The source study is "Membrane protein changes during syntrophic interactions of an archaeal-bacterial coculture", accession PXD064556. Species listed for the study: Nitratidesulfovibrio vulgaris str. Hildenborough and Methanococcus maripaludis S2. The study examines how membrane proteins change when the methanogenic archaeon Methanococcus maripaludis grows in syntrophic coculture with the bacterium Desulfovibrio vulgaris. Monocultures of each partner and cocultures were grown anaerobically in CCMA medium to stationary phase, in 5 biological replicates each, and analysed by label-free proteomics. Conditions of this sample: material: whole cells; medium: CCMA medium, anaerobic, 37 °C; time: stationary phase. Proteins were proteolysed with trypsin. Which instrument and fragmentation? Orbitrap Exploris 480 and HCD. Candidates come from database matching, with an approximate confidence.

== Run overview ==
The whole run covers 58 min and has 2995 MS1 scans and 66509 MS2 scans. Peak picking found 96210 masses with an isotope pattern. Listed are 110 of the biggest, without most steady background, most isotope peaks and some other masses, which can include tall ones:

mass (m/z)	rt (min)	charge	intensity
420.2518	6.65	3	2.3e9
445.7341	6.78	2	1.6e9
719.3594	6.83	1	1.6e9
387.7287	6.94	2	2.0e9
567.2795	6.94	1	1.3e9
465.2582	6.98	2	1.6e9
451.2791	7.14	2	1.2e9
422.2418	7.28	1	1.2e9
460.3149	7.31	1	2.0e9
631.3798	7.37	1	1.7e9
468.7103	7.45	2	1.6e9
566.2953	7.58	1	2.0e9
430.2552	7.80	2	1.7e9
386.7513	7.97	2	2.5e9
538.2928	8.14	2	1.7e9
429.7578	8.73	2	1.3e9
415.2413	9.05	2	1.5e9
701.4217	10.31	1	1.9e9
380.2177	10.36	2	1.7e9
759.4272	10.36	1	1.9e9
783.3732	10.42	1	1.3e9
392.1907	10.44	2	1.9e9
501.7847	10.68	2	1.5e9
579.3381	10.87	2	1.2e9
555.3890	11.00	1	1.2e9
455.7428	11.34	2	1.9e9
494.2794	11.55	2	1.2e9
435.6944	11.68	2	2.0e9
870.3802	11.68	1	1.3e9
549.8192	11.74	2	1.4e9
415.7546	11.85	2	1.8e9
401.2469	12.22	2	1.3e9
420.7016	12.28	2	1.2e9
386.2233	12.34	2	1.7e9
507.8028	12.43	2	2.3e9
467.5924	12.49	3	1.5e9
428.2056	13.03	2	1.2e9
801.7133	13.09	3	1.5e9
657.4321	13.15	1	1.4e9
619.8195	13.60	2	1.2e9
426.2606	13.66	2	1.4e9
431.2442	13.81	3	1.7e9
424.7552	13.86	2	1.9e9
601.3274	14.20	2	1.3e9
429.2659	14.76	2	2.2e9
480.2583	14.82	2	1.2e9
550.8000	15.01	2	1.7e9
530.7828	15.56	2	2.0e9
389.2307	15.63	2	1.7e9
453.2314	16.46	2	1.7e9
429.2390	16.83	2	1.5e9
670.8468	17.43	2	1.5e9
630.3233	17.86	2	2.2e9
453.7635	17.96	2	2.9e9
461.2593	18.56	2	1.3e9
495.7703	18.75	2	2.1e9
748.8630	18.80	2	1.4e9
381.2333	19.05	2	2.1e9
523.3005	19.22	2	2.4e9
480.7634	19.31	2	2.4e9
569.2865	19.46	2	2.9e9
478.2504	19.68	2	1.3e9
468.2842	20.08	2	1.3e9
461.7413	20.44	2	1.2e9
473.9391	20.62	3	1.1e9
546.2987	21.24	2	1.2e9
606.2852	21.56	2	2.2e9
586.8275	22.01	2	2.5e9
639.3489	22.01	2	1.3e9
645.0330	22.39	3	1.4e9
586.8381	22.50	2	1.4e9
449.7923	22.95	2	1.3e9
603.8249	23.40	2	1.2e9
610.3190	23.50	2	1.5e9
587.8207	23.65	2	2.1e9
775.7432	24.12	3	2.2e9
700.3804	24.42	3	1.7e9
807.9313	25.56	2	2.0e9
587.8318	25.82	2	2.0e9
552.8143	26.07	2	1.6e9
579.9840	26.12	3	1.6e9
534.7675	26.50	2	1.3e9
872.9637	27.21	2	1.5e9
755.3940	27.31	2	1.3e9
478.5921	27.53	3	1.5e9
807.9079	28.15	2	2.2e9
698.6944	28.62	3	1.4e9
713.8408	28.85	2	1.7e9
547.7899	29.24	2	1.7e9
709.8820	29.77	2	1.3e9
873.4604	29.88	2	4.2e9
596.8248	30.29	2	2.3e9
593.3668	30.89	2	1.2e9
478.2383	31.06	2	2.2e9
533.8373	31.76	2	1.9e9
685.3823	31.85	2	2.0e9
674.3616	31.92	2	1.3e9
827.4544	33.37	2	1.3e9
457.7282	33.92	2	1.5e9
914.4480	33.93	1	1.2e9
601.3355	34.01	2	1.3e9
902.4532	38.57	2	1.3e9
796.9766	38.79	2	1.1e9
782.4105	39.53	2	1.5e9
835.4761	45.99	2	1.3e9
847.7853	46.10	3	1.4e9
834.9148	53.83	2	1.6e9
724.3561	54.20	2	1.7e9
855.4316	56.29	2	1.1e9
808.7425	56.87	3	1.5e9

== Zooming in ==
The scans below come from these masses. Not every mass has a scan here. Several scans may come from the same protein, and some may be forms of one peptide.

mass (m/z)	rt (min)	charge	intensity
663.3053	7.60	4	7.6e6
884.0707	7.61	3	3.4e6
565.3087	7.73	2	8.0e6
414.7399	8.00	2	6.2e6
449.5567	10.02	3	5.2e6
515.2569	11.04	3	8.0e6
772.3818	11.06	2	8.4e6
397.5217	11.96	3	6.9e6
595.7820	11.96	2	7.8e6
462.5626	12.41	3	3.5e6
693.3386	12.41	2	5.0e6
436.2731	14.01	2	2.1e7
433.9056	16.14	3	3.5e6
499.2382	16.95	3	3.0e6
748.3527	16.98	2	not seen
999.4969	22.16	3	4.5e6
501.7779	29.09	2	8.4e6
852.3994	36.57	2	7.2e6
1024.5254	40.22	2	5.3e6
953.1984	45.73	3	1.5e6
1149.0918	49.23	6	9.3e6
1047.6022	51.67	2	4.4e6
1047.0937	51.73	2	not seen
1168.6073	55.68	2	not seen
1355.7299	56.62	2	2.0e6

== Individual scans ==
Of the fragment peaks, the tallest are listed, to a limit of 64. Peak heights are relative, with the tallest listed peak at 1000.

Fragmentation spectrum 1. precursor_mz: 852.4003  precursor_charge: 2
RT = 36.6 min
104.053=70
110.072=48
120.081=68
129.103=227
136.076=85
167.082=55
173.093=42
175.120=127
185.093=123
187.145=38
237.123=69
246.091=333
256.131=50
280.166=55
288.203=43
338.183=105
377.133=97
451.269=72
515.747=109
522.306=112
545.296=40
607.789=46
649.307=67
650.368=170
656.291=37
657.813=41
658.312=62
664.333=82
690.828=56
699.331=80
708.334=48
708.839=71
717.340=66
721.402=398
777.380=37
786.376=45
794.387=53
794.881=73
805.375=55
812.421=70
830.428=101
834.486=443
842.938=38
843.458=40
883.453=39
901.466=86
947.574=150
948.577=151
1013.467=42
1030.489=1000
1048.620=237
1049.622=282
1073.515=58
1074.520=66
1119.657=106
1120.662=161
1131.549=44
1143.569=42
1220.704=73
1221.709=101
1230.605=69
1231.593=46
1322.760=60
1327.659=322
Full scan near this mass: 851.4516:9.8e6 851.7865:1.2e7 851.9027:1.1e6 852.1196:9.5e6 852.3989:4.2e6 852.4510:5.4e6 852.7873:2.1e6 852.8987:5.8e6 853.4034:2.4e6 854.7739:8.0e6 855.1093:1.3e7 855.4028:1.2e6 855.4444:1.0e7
Candidates, best first: {"MNMPSIPQGNWSWR": "almost certain"}
Peak annotations:
175.120	y1+ +R
805.375	y6+
1030.489	y8+ +PQ
515.747	y8++
1143.569	y9+ +I
1230.605	y10+ +S
1327.659	y11+ +P
664.333	y11++
246.091	b2+ +MN
377.133	b3+ +M
1013.467	y8-NH3+
656.291	b6-H2O+
104.053	immonium M

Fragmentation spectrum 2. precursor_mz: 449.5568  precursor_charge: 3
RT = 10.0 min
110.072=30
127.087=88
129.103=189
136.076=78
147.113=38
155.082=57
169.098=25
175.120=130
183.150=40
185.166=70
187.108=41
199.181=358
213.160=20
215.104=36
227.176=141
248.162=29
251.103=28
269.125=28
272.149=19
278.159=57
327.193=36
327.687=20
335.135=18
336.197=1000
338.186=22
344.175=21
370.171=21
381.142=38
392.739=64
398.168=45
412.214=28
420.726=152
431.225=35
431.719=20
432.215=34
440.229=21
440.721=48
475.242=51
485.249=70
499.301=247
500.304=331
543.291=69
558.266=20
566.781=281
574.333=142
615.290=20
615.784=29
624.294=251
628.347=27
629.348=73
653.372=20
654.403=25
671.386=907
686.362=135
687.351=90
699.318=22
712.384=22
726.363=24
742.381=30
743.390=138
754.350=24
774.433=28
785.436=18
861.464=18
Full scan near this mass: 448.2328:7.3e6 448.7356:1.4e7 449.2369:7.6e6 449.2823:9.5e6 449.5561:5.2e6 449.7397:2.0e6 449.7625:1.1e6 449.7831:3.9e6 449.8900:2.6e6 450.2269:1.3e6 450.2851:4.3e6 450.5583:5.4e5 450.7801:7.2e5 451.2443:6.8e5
Candidates, best first: {"VDYEAVDSHRR": "almost certain"}
Peak annotations:
175.120	y1+ +R
278.159	y4++ +SHR
420.726	y7++ +AVD
485.249	y8++ +E
566.781	y9++ +Y
624.294	y10++ +D
215.104	b2+ +VD
412.214	y7-NH3++
558.266	y9-NH3++
615.290	y10-H2O++
615.784	y10-NH3++
187.108	a2+
110.072	immonium H
136.076	immonium Y
Apparently also in the isolation window: GPNEPGGIR (2+, m/z 448.74): b2+ 155.082, b3+ 269.125, b4+ 398.168, y5+ 499.301, y6+ 628.347

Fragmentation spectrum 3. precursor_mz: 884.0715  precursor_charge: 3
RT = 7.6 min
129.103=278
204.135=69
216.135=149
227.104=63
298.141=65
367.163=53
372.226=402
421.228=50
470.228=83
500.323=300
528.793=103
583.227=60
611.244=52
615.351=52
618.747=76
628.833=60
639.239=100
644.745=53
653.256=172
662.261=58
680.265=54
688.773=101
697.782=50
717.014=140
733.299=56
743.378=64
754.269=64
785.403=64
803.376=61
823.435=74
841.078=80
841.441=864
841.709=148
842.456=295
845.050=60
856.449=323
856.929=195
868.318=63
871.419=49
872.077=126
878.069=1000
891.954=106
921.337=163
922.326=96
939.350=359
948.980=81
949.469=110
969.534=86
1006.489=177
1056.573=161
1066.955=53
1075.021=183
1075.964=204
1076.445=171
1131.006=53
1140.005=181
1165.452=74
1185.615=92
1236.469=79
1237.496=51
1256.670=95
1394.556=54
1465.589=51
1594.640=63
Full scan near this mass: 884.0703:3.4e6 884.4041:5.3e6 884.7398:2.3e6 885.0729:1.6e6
Candidates, best first: {"ENEEHDNAPEASAAESKPEDKPAGK": "almost certain"}
Peak annotations:
204.135	y2+ +GK
372.226	y4+ +PA
500.323	y5+ +K
615.351	y6+ +D
841.441	y8+ +PE
421.228	y8++
969.534	y9+ +K
1056.573	y10+ +S
528.793	y10++
1185.615	y11+ +E
1256.670	y12+ +A
628.833	y12++
743.378	y15++ +ASA
891.954	y18++ +APE
948.980	y19++ +N
1006.489	y20++ +D
1075.021	y21++ +H
639.239	b5+
754.269	b6+ +D
868.318	b7+ +N
939.350	b8+ +A
1165.452	b10+ +PE
583.227	b10++
1236.469	b11+ +A
618.747	b11++
662.261	b12++ +S
1394.556	b13+ +A
697.782	b13++
1465.589	b14+ +A
733.299	b14++
1594.640	b15+ +E
1075.964	b20++
1140.005	b21++ +K
129.103	y1-H2O+
823.435	y8-H2O+
921.337	b8-H2O+
922.326	b8-NH3+
653.256	b12-H2O++
688.773	b13-H2O++
1066.955	b20-H2O++
1131.006	b21-H2O++
611.244	a5+
878.069	precursor-H2O+++
216.135	int. SK
227.104	int. PE
298.141	int. APE
470.228	int. KPED

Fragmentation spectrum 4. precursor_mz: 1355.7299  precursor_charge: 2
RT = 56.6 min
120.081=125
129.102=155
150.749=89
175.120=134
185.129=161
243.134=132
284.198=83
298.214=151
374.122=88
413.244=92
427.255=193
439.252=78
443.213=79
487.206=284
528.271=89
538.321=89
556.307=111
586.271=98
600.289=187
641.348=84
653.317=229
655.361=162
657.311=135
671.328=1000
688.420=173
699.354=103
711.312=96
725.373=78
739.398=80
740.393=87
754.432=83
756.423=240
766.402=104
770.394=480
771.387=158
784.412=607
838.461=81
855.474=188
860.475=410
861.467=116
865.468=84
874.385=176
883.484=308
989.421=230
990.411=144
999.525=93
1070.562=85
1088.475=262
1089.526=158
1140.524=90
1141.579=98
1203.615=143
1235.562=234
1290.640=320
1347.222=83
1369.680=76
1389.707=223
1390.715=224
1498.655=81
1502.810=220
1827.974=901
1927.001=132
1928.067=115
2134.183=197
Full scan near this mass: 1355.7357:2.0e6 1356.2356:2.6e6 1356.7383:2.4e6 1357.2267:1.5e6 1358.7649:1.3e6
Candidates, best first: {"ALLEEDIVPDIIVSDLDGDIDSILK": "almost certain"}
Peak annotations:
688.420	y6+
860.475	y8+ +GD
1203.615	y11+ +DLD
1290.640	y12+ +S
1389.707	y13+ +V
1502.810	y14+ +I
1827.974	y17+ +PDI
1927.001	y18+ +V
185.129	b2+ +AL
298.214	b3+ +L
427.255	b4+ +E
556.307	b5+ +E
671.328	b6+ +D
784.412	b7+ +I
883.484	b8+ +V
129.102	y1-H2O+
1070.562	y10-H2O+
653.317	b6-H2O+
766.402	b7-H2O+
865.468	b8-H2O+
1347.222	precursor-NH3++
243.134	int. LE
374.122	int. EED
487.206	int. LEED
1390.715	y13+ iso1

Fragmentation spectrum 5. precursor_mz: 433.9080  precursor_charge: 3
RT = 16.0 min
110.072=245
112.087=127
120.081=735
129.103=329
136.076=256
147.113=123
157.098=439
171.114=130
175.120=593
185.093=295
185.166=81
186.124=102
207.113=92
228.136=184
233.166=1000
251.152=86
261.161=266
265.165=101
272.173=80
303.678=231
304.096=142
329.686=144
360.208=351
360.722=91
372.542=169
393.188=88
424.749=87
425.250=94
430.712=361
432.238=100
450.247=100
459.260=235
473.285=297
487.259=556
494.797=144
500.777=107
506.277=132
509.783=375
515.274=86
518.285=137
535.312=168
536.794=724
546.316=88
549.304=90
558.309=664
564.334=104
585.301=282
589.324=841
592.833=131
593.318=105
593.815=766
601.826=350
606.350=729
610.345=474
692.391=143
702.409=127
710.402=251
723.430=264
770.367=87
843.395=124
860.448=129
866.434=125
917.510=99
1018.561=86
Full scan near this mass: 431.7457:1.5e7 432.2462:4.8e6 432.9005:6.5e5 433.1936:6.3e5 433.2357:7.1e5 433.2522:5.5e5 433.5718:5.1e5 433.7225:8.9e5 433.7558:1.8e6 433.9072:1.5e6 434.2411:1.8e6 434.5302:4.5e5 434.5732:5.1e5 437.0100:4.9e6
Candidates, best first: {"INVLSDETRPR": "almost certain"}
Peak annotations:
175.120	y1+ +R
272.173	y2+ +P
265.165	y4++ +TR
329.686	y5++ +E
430.712	y7++ +SD
487.259	y8++ +L
536.794	y9++ +V
593.815	y10++ +N
228.136	b2+ +IN
843.395	y7-NH3+
585.301	y10-NH3++
112.087	immonium R-NH3

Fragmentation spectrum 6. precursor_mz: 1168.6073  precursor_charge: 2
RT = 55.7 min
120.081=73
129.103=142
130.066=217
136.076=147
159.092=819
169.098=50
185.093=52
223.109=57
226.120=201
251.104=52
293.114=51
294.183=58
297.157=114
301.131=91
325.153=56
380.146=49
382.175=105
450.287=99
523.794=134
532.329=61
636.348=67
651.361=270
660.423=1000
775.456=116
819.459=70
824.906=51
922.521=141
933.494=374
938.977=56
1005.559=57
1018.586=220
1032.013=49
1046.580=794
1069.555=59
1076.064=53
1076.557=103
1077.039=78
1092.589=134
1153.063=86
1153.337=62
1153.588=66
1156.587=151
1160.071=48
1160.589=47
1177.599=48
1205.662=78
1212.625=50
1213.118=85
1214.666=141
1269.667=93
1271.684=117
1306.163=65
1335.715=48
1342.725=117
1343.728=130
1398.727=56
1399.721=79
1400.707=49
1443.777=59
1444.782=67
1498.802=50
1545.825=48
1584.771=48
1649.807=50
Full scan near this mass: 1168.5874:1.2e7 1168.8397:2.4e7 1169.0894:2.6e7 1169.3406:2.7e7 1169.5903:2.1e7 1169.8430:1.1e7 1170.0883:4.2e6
Candidates, best first: unidentified

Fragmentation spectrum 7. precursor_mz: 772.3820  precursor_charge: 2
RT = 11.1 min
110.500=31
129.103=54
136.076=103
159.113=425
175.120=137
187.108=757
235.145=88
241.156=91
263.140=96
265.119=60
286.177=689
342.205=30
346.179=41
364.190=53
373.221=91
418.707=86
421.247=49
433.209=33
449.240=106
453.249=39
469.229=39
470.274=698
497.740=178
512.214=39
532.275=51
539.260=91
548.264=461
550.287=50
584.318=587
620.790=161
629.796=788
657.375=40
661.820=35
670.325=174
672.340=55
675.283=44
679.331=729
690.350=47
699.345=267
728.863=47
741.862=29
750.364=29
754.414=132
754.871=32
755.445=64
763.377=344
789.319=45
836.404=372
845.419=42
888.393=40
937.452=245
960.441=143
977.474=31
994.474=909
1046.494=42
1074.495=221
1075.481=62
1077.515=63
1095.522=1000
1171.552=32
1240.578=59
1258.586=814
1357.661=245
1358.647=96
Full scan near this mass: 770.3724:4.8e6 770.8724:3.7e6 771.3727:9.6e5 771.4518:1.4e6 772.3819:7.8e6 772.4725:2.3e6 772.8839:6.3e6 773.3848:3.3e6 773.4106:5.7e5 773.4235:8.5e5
Candidates, best first: {"SVVYTGTHDNPPTR": "almost certain"}
Peak annotations:
175.120	y1+ +R
373.221	y3+ +PT
470.274	y4+ +P
584.318	y5+ +N
699.345	y6+ +D
836.404	y7+ +H
418.707	y7++
937.452	y8+ +T
469.229	y8++
994.474	y9+ +G
497.740	y9++
1095.522	y10+ +T
548.264	y10++
1258.586	y11+ +Y
629.796	y11++
1357.661	y12+ +V
679.331	y12++
728.863	y13++ +V
187.108	b2+ +SV
286.177	b3+ +V
449.240	b4+ +Y
550.287	b5+ +T
845.419	b8+ +GTH
960.441	b9+ +D
1074.495	b10+ +N
1171.552	b11+ +P
453.249	y4-NH3+
1077.515	y10-H2O+
539.260	y10-H2O++
1240.578	y11-H2O+
620.790	y11-H2O++
670.325	y12-H2O++
532.275	b5-H2O+
690.350	b7-H2O+
159.113	a2+
421.247	a4+
1046.494	a10+
763.377	precursor-H2O++
235.145	int. VY-CO
263.140	int. VY
265.119	int. YT
346.179	int. VYT-H2O
364.190	int. VYT
136.076	immonium Y

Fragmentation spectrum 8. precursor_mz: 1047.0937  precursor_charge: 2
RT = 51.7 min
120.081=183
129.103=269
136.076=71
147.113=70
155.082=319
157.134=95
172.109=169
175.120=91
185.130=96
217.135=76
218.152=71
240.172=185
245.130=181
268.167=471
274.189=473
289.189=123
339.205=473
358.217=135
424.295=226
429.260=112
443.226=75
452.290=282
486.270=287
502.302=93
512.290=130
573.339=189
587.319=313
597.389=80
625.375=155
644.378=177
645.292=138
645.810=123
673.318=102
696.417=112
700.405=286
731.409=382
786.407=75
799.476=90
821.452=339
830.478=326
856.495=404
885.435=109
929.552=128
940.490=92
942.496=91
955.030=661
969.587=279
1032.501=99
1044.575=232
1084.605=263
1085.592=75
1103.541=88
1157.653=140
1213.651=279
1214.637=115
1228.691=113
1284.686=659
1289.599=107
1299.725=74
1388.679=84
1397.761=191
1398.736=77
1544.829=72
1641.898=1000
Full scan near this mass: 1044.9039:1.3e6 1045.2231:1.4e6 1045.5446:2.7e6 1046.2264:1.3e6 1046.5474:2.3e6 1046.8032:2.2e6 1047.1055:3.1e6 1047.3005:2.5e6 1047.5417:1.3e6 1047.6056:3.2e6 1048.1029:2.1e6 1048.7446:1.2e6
Candidates, best first: {"ALPGLPFIAEDLGVITPDVR": "almost certain"}
Peak annotations:
175.120	y1+ +R
274.189	y2+ +V
486.270	y4+ +PD
587.319	y5+ +T
700.405	y6+ +I
799.476	y7+ +V
856.495	y8+ +G
969.587	y9+ +L
1084.605	y10+ +D
1213.651	y11+ +E
1284.686	y12+ +A
1397.761	y13+ +I
1544.829	y14+ +F
1641.898	y15+ +P
821.452	y15++
955.030	y18++ +PGL
185.130	b2+ +AL
339.205	b4+ +PG
452.290	b5+ +L
696.417	b7+ +PF
157.134	a2+
424.295	a5+
155.082	int. PG
217.135	int. PF-CO
245.130	int. PF
268.167	int. LPG
358.217	int. LPF
512.290	int. PGLPF
625.375	int. PGLPFI
120.081	immonium F

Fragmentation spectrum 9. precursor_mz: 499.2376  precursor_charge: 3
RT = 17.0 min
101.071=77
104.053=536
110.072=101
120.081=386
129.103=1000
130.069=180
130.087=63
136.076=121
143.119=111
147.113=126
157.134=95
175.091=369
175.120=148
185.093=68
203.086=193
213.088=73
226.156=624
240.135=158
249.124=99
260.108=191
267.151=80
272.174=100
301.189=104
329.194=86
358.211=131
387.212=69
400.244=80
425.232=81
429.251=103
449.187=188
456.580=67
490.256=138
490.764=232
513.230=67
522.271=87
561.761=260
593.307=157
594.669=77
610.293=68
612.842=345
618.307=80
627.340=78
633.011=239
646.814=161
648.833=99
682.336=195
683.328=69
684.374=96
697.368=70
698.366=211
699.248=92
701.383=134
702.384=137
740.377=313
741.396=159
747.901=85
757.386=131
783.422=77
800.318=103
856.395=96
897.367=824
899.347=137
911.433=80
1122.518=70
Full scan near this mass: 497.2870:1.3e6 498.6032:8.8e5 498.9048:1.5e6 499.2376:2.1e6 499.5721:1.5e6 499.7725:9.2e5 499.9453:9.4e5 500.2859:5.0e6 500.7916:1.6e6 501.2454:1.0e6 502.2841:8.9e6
Candidates, best first: {"FETYVGHEVGSDR": "about even", "MGRTGHDFM[Oxidation]DLAK at M+1": "less likely"}
Peak annotations under the best match:
175.120	y1+ +R
856.395	y8+
610.293	y11++ +TYV
249.124	a2+
110.072	immonium H
120.081	immonium F
136.076	immonium Y

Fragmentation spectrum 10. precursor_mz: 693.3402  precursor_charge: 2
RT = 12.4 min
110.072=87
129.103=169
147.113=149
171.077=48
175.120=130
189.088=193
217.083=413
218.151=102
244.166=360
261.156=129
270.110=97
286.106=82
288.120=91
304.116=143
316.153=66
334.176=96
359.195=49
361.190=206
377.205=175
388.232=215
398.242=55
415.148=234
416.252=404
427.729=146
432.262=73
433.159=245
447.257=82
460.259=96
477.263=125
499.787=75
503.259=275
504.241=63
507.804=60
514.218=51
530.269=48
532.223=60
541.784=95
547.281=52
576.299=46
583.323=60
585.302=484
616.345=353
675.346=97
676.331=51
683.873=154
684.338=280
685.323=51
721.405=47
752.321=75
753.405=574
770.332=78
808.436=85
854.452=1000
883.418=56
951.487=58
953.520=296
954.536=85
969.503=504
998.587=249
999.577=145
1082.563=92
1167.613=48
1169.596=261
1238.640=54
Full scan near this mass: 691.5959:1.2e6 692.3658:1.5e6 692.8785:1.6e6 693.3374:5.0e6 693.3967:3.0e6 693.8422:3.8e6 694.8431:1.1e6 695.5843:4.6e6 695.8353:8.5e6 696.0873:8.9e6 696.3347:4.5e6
Candidates, best first: {"SESEVTHIDNVR": "almost certain"}
Peak annotations:
175.120	y1+ +R
388.232	y3+ +NV
503.259	y4+ +D
616.345	y5+ +I
753.405	y6+ +H
377.205	y6++
854.452	y7+ +T
427.729	y7++
953.520	y8+ +V
477.263	y8++
1082.563	y9+ +E
541.784	y9++
1169.596	y10+ +S
585.302	y10++
217.083	b2+ +SE
304.116	b3+ +S
433.159	b4+ +E
532.223	b5+ +V
770.332	b7+ +TH
883.418	b8+ +I
576.299	y10-H2O++
286.106	b3-H2O+
415.148	b4-H2O+
514.218	b5-H2O+
752.321	b7-H2O+
189.088	a2+
684.338	precursor-H2O++
316.153	int. SEV
110.072	immonium H

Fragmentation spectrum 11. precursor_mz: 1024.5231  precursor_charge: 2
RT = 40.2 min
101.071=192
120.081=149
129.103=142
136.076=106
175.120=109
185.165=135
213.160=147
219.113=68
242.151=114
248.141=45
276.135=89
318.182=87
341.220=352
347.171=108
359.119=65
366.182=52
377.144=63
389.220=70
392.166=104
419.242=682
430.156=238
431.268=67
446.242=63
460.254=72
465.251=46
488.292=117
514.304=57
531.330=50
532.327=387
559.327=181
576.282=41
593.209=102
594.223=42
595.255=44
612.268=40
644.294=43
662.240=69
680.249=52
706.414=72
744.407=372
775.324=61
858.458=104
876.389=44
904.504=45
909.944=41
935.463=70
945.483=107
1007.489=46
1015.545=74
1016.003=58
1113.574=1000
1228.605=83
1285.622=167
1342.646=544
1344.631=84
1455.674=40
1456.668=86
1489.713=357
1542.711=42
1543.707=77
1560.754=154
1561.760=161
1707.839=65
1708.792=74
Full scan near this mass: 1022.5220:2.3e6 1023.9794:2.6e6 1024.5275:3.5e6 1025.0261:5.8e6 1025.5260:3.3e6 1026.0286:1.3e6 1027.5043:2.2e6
Candidates, best first: {"VLQFAFGGDPASNPDIPFR": "almost certain"}
Peak annotations:
175.120	y1+ +R
419.242	y3+ +PF
532.327	y4+ +I
744.407	y6+ +PD
858.458	y7+ +N
945.483	y8+ +S
1113.574	y10+ +PA
1228.605	y11+ +D
1285.622	y12+ +G
1342.646	y13+ +G
1489.713	y14+ +F
1560.754	y15+ +A
213.160	b2+ +VL
341.220	b3+ +Q
488.292	b4+ +F
559.327	b5+ +A
935.463	b9+
185.165	a2+
531.330	a5+
1016.003	precursor-NH3++
219.113	int. FA
242.151	int. LQ
248.141	int. QF-CO
276.135	int. QF
347.171	int. QFA
366.182	int. FAF
377.144	int. FGGD
389.220	int. LQF
101.071	immonium Q
120.081	immonium F
1561.760	y15+ iso1

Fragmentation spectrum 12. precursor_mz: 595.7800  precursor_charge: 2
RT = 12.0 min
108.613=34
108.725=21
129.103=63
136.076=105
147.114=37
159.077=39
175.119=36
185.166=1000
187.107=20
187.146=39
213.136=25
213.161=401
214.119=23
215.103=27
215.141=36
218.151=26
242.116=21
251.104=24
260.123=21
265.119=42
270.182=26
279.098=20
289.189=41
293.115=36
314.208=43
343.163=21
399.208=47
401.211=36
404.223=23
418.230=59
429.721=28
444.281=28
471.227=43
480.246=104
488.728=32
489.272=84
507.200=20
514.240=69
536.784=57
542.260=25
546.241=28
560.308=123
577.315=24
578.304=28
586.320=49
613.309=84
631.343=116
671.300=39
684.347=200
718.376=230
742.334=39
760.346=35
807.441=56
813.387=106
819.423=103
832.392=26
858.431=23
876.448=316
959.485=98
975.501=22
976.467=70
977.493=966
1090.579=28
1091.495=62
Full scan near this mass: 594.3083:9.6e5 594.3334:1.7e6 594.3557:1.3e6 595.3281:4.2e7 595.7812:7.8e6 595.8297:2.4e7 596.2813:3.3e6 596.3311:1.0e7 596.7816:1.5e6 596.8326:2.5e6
Relative to scan 2, this peptide measures about 156.10 Da lighter. Shared peaks include that scan's b2+ and y1+. Shifted by that mass, divided by the ion's charge: scan 2's y9++ to 488.728 (y8++ here), y10++ to 546.241 (y9++ here).
Candidates, best first: {"VDYEAVDSHR": "almost certain"}
Peak annotations:
175.119	y1+ +R
399.208	y3+ +SH
514.240	y4+ +D
613.309	y5+ +V
684.347	y6+ +A
813.387	y7+ +E
976.467	y8+ +Y
488.728	y8++
1091.495	y9+ +D
546.241	y9++
215.103	b2+ +VD
507.200	b4+ +YE
187.107	a2+
136.076	immonium Y
Apparently also in the isolation window: VITGTSAAAEAAK (2+, m/z 595.33): y1+ 147.114, b2+ 213.161, y2+ 218.151, y3+ 289.189, b3+ 314.208, y4+ 418.230, y6+ 560.308, y7+ 631.343, y8+ 718.376, y9+ 819.423, y10+ 876.448, y11+ 977.493, y12+ 1090.579

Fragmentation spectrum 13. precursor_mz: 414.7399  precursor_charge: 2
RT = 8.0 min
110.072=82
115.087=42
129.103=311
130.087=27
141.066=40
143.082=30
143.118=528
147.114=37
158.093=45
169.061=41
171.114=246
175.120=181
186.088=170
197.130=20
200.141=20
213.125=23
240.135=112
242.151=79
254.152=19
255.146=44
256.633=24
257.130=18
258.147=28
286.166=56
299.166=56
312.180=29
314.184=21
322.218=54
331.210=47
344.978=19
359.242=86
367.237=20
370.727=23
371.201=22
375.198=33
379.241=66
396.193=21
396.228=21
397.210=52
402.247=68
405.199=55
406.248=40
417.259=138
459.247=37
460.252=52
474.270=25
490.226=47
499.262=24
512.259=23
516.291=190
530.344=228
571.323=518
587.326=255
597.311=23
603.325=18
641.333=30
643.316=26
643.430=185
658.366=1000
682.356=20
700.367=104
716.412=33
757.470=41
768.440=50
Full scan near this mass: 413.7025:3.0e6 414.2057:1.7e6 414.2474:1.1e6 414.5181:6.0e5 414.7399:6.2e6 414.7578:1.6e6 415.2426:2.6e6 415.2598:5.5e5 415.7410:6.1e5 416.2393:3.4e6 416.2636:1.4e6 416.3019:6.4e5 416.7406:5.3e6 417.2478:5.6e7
Candidates, best first: {"AVAANAGVR": "highly likely"}
Peak annotations:
175.120	y1+ +R
331.210	y3+ +GV
402.247	y4+ +A
516.291	y5+ +N
587.326	y6+ +A
658.366	y7+ +A
171.114	b2+ +AV
242.151	b3+ +A
158.093	y1-NH3+
314.184	y3-NH3+
499.262	y5-NH3+
641.333	y7-NH3+
143.118	a2+
115.087	int. AA-CO
143.082	int. AA
186.088	int. AN
Apparently also in the isolation window: KEPDLAR (2+, m/z 414.73): b2+ 258.147, y3+ 359.242, y4+ 474.270, y5+ 571.323, y6+ 700.367

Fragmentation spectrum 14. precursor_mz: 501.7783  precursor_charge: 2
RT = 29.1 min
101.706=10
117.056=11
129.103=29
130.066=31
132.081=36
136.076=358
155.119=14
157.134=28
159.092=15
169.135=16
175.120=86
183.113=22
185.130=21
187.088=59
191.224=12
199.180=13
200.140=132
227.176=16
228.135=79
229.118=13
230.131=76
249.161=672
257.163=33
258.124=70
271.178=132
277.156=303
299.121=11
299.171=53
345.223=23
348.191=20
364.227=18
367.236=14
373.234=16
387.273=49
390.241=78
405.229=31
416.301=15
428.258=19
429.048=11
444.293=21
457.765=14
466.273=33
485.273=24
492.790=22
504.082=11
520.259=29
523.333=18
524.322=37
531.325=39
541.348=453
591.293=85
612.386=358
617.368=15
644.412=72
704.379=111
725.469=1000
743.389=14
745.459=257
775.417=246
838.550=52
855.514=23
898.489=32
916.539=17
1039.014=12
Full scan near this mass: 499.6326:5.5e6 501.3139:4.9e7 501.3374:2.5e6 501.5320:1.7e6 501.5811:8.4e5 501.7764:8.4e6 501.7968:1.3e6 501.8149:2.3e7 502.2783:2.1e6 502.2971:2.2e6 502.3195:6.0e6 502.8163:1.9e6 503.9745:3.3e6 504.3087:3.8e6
Candidates, best first: {"NLALADMVR": "almost certain"}
Peak annotations:
175.120	y1+ +R
405.229	y3+ +MV
520.259	y4+ +D
591.293	y5+ +A
704.379	y6+ +L
775.417	y7+ +A
228.135	b2+ +NL
299.171	b3+ +A
257.163	y2-NH3+
200.140	a2+
271.178	a3+
Apparently also in the isolation window: YILAPVGIR (2+, m/z 501.31): b2+ 277.156, b3+ 390.241, y4+ 444.293, y5+ 541.348, y6+ 612.386, y7+ 725.469, y8+ 838.550

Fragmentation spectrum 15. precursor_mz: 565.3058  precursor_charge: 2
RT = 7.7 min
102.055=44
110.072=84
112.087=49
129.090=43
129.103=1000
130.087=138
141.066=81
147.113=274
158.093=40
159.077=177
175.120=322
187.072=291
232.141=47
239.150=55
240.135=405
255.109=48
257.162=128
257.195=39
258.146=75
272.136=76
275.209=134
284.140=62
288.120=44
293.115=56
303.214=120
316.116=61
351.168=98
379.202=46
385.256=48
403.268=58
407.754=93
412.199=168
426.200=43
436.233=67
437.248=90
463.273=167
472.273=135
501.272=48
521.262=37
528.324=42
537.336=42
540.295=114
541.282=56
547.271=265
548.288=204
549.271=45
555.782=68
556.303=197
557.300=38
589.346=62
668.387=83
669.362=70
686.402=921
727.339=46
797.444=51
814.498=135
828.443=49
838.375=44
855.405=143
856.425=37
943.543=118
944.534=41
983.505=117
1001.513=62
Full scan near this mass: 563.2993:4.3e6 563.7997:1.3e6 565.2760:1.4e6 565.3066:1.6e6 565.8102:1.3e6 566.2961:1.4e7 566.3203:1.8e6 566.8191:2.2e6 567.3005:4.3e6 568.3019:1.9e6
Candidates, best first: {"GEEKPWQKK": "almost certain"}
Peak annotations:
147.113	y1+ +K
275.209	y2+ +K
403.268	y3+ +Q
589.346	y4+ +W
686.402	y5+ +P
814.498	y6+ +K
407.754	y6++
943.543	y7+ +E
472.273	y7++
187.072	b2+ +GE
316.116	b3+ +E
727.339	b6+ +KPW
855.405	b7+ +Q
983.505	b8+ +K
129.103	y1-H2O+
130.087	y1-NH3+
385.256	y3-H2O+
463.273	y7-H2O++
426.200	b4-H2O+
838.375	b7-NH3+
159.077	a2+
288.120	a3+
556.303	precursor-H2O++
240.135	int. EK-H2O
257.162	int. QK
258.146	int. EK
284.140	int. PW
412.199	int. PWQ
540.295	int. KPWQ
541.282	int. EKPW
102.055	immonium E

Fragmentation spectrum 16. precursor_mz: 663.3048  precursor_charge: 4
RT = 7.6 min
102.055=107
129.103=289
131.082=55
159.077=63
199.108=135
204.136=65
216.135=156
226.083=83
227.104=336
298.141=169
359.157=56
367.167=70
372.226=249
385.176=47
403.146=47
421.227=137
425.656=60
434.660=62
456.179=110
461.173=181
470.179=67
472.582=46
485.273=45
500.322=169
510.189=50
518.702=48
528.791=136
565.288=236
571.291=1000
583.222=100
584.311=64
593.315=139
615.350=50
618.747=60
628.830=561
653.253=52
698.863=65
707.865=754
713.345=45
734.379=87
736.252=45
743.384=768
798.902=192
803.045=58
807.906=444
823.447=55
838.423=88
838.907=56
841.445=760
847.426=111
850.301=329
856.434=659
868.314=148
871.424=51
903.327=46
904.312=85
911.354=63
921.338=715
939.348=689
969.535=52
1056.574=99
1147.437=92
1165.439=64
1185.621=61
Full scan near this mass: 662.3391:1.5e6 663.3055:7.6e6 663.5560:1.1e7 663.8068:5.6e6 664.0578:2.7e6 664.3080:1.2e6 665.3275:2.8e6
The same neutral mass as scan 3, in a different charge state and at about the same time. Shared peaks include scan 3's y8+, y8++, y9+, y10+, y10++, y11+, y12++ and y15++.
Candidates, best first: {"ENEEHDNAPEASAAESKPEDKPAGK": "almost certain"}
Peak annotations:
204.136	y2+ +GK
372.226	y4+ +PA
500.322	y5+ +K
615.350	y6+ +D
841.445	y8+ +PE
421.227	y8++
969.535	y9+ +K
485.273	y9++
1056.574	y10+ +S
528.791	y10++
1185.621	y11+ +E
593.315	y11++
628.830	y12++ +A
707.865	y14++ +SA
743.384	y15++ +A
807.906	y16++ +E
856.434	y17++ +P
571.291	y17+++
803.045	y23+++
868.314	b7+
434.660	b7++
939.348	b8+ +A
470.179	b8++
518.702	b9++ +P
1165.439	b10+ +E
583.222	b10++
618.747	b11++ +A
129.103	y1-H2O+
584.311	y11-H2O++
698.863	y14-H2O++
734.379	y15-H2O++
798.902	y16-H2O++
847.426	y17-H2O++
226.083	b2-H2O+
736.252	b6-H2O+
850.301	b7-H2O+
425.656	b7-H2O++
921.338	b8-H2O+
461.173	b8-H2O++
510.189	b9-NH3++
1147.437	b10-H2O+
653.253	b12-H2O++
102.055	a1+
911.354	a8+
131.082	int. AS-CO
159.077	int. AS
199.108	int. PE-CO
216.135	int. SK
227.104	int. PE
298.141	int. APE
359.157	int. EASA
385.176	int. PEAS

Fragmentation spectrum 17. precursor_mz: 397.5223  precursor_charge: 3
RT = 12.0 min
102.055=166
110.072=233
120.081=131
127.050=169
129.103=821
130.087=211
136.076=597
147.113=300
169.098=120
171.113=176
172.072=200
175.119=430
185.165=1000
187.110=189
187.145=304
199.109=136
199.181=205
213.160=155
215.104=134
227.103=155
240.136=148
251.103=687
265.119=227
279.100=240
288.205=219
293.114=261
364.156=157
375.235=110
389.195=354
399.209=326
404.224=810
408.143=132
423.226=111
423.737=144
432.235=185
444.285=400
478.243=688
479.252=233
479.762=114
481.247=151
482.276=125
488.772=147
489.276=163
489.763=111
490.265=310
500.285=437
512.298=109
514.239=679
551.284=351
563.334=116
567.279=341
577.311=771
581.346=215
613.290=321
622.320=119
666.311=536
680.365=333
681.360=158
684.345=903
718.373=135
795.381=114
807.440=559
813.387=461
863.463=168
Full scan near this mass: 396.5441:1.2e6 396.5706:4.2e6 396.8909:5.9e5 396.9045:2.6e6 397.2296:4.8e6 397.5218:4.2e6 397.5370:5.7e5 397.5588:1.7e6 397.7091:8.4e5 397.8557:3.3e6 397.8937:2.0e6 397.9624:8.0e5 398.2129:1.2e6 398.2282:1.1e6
The same neutral mass as scan 12, in a different charge state and at about the same time. Recurring here: scan 12's b2+, y1+, y3+, y4+, y6+ and y7+.
Candidates, best first: {"VDYEAVDSHR": "almost certain"}
Peak annotations:
175.119	y1+ +R
399.209	y3+ +SH
514.239	y4+ +D
684.345	y6+ +AV
813.387	y7+ +E
215.104	b2+ +VD
795.381	y7-H2O+
187.110	a2+
408.143	int. DYE
102.055	immonium E
110.072	immonium H
136.076	immonium Y

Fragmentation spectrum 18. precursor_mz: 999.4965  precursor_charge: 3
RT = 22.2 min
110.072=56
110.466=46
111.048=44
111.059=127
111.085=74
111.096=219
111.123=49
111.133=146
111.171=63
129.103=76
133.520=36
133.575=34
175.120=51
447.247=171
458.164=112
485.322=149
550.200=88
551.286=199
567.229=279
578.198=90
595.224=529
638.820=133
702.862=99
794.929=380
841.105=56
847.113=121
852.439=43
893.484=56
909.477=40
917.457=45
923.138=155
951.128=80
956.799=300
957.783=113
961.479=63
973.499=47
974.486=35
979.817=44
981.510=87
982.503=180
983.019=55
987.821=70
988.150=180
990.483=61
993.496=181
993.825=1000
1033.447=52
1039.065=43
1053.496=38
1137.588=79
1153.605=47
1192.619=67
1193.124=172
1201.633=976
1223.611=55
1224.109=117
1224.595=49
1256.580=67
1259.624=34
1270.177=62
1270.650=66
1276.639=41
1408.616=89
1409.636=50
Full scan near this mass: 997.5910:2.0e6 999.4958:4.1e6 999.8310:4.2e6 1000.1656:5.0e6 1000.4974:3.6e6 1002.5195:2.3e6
Candidates, best first: no peptide assigned

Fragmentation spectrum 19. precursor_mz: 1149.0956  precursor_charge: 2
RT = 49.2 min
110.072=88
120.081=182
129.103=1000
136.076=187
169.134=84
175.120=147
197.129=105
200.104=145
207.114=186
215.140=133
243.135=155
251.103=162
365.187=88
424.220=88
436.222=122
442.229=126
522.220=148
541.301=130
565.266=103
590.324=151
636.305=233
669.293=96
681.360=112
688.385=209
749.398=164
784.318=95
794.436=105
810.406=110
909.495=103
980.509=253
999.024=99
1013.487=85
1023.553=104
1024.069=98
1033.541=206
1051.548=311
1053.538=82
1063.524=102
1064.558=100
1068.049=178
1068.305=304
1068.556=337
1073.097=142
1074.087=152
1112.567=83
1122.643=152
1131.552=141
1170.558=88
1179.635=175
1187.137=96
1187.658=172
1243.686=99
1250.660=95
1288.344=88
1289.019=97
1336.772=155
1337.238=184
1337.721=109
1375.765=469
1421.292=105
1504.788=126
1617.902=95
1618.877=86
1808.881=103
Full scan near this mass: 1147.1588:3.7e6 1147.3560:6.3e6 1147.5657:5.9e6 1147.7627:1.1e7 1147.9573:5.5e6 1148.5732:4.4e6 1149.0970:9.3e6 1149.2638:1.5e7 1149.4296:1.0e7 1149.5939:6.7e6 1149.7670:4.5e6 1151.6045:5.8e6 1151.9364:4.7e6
Candidates, best first: unidentified

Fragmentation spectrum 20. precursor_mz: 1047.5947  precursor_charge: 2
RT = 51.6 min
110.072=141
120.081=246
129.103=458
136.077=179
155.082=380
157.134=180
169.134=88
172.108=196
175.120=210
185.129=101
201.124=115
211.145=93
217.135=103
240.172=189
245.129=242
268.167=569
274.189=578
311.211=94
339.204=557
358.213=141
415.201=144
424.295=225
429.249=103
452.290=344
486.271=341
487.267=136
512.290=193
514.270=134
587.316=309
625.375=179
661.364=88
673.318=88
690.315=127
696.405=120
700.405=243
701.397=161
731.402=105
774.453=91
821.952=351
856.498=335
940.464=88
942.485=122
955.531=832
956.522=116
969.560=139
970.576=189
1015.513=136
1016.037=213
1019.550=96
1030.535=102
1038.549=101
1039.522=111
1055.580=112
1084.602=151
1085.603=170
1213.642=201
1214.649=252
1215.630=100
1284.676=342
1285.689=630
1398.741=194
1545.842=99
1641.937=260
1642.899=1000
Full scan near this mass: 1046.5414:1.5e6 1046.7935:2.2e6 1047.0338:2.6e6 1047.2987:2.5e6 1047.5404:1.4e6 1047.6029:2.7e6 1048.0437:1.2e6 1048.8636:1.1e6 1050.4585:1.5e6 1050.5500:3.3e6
Candidates, best first: {"ALPGLPFIAEDLGVITPDVR at M+1": "almost certain"}
Peak annotations:
175.120	y1+ +R
274.189	y2+ +V
486.271	y4+ +PD
587.316	y5+ +T
700.405	y6+ +I
856.498	y8+ +GV
969.560	y9+ +L
1084.602	y10+ +D
1213.642	y11+ +E
1284.676	y12+ +A
185.129	b2+ +AL
339.204	b4+ +PG
452.290	b5+ +L
696.405	b7+ +PF
157.134	a2+
311.211	a4+
424.295	a5+
268.167	int. LPG
358.213	int. LPF
429.249	int. PFIA
512.290	int. PGLPF
625.375	int. PGLPFI
673.318	int. PFIAED
120.081	immonium F
1085.603	y10+ iso1
1214.649	y11+ iso1
1285.689	y12+ iso1

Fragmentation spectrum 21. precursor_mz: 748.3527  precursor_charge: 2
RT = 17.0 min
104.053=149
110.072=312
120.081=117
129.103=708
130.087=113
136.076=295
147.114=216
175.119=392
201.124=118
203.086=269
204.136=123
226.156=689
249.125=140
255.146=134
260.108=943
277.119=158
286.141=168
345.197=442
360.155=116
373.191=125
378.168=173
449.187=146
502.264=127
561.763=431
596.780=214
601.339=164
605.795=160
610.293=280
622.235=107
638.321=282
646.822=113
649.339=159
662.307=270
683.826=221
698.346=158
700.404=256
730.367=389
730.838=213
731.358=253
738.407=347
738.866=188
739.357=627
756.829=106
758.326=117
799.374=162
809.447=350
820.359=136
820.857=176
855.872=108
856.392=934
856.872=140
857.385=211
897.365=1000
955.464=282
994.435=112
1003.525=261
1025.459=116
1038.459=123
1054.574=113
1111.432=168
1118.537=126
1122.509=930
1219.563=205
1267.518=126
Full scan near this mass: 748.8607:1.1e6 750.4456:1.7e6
Candidates, best first: {"FETYVGHEVGSDR": "almost certain"}
Peak annotations:
175.119	y1+ +R
662.307	y6+
799.374	y7+ +H
856.392	y8+ +G
955.464	y9+ +V
1118.537	y10+ +Y
1219.563	y11+ +T
610.293	y11++
277.119	b2+ +FE
378.168	b3+ +T
360.155	b3-H2O+
249.125	a2+
286.141	int. EVG
110.072	immonium H
120.081	immonium F
136.076	immonium Y

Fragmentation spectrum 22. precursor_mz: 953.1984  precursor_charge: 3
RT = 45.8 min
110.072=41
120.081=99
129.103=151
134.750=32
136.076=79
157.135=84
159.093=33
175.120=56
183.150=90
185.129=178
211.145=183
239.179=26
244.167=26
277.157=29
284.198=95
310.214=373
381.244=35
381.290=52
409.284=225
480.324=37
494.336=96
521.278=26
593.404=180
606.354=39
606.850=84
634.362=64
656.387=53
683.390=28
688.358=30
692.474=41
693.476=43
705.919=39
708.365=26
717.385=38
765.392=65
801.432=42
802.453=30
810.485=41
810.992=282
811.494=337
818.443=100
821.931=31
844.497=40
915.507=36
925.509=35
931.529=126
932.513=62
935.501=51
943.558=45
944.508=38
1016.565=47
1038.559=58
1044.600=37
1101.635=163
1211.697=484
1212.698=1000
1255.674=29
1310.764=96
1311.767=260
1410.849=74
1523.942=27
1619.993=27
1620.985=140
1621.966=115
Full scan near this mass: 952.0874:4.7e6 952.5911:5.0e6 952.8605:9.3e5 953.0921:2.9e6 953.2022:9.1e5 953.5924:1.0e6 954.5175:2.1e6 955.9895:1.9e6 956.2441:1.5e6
Candidates, best first: {"TGFSKLPIVDENNNILGIITNTDVIR at M+1": "almost certain"}
Peak annotations:
175.120	y1+ +R
717.385	y6+
818.443	y7+ +T
931.529	y8+ +I
1044.600	y9+ +I
1101.635	y10+ +G
521.278	b5+
634.362	b6+ +L
844.497	b8+ +PI
943.558	b9+ +V
708.365	b13++
765.392	b14++ +N
821.931	b15++ +I
1310.764	y12-NH3+
120.081	immonium F
1311.767	y12-NH3+ iso1

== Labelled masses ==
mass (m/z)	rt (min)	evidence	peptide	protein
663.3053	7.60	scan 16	ENEEHDNAPEASAAESKPEDKPAGK	plsY
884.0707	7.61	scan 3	ENEEHDNAPEASAAESKPEDKPAGK	plsY
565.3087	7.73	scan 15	GEEKPWQKK	plsY
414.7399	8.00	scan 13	AVAANAGVR	malQ
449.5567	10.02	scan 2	VDYEAVDSHRR	malQ
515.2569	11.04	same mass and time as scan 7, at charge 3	SVVYTGTHDNPPTR	malQ
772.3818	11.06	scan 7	SVVYTGTHDNPPTR	malQ
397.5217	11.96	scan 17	VDYEAVDSHR	malQ
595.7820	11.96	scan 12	VDYEAVDSHR	malQ
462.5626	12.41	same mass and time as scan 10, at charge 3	SESEVTHIDNVR	aIF-2B I
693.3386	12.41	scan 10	SESEVTHIDNVR	aIF-2B I
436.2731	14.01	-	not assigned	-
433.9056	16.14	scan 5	INVLSDETRPR	aIF-2B I
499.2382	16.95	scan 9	FETYVGHEVGSDR (uncertain)	malQ, if the peptide is right
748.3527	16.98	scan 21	FETYVGHEVGSDR	malQ
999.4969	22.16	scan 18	not assigned	-
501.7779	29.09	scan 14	NLALADMVR	malQ
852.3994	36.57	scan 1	MNMPSIPQGNWSWR	malQ
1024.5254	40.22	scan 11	VLQFAFGGDPASNPDIPFR	malQ
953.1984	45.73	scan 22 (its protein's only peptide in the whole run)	TGFSKLPIVDENNNILGIITNTDVIR at M+1	CBS domain-containing protein (Q6M0I3) (rests on one peptide)
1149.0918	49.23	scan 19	not assigned	-
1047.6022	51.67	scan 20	ALPGLPFIAEDLGVITPDVR at M+1	malQ
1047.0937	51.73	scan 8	ALPGLPFIAEDLGVITPDVR	malQ
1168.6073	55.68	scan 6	not assigned	-
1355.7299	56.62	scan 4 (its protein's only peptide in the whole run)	ALLEEDIVPDIIVSDLDGDIDSILK	mptE (rests on one peptide)

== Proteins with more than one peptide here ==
- Scans 1, 2, 7, 8, 11, 12, 13, 14, 17, 20 and 21: 9 peptides of 4-alpha-glucanotransferase (malQ, Q726G0, Nitratidesulfovibrio vulgaris). These scans cover residues 105-115, 209-217, 291-299, 339-358, 371-389, 394-407, 421-433 and 466-479 of its 503 residues. Scan 9 may belong here too.
- Scans 3, 15 and 16: 2 peptides of Glycerol-3-phosphate acyltransferase (plsY, Q726E5, Nitratidesulfovibrio vulgaris). These scans cover residues 186-194 and 264-288 of its 327 residues.
- Scans 5 and 10: 2 peptides of Putative methylthioribose-1-phosphate isomerase (aIF-2B I, Q6LWT8, Methanococcus maripaludis). These scans cover residues 170-180 and 275-286 of its 321 residues.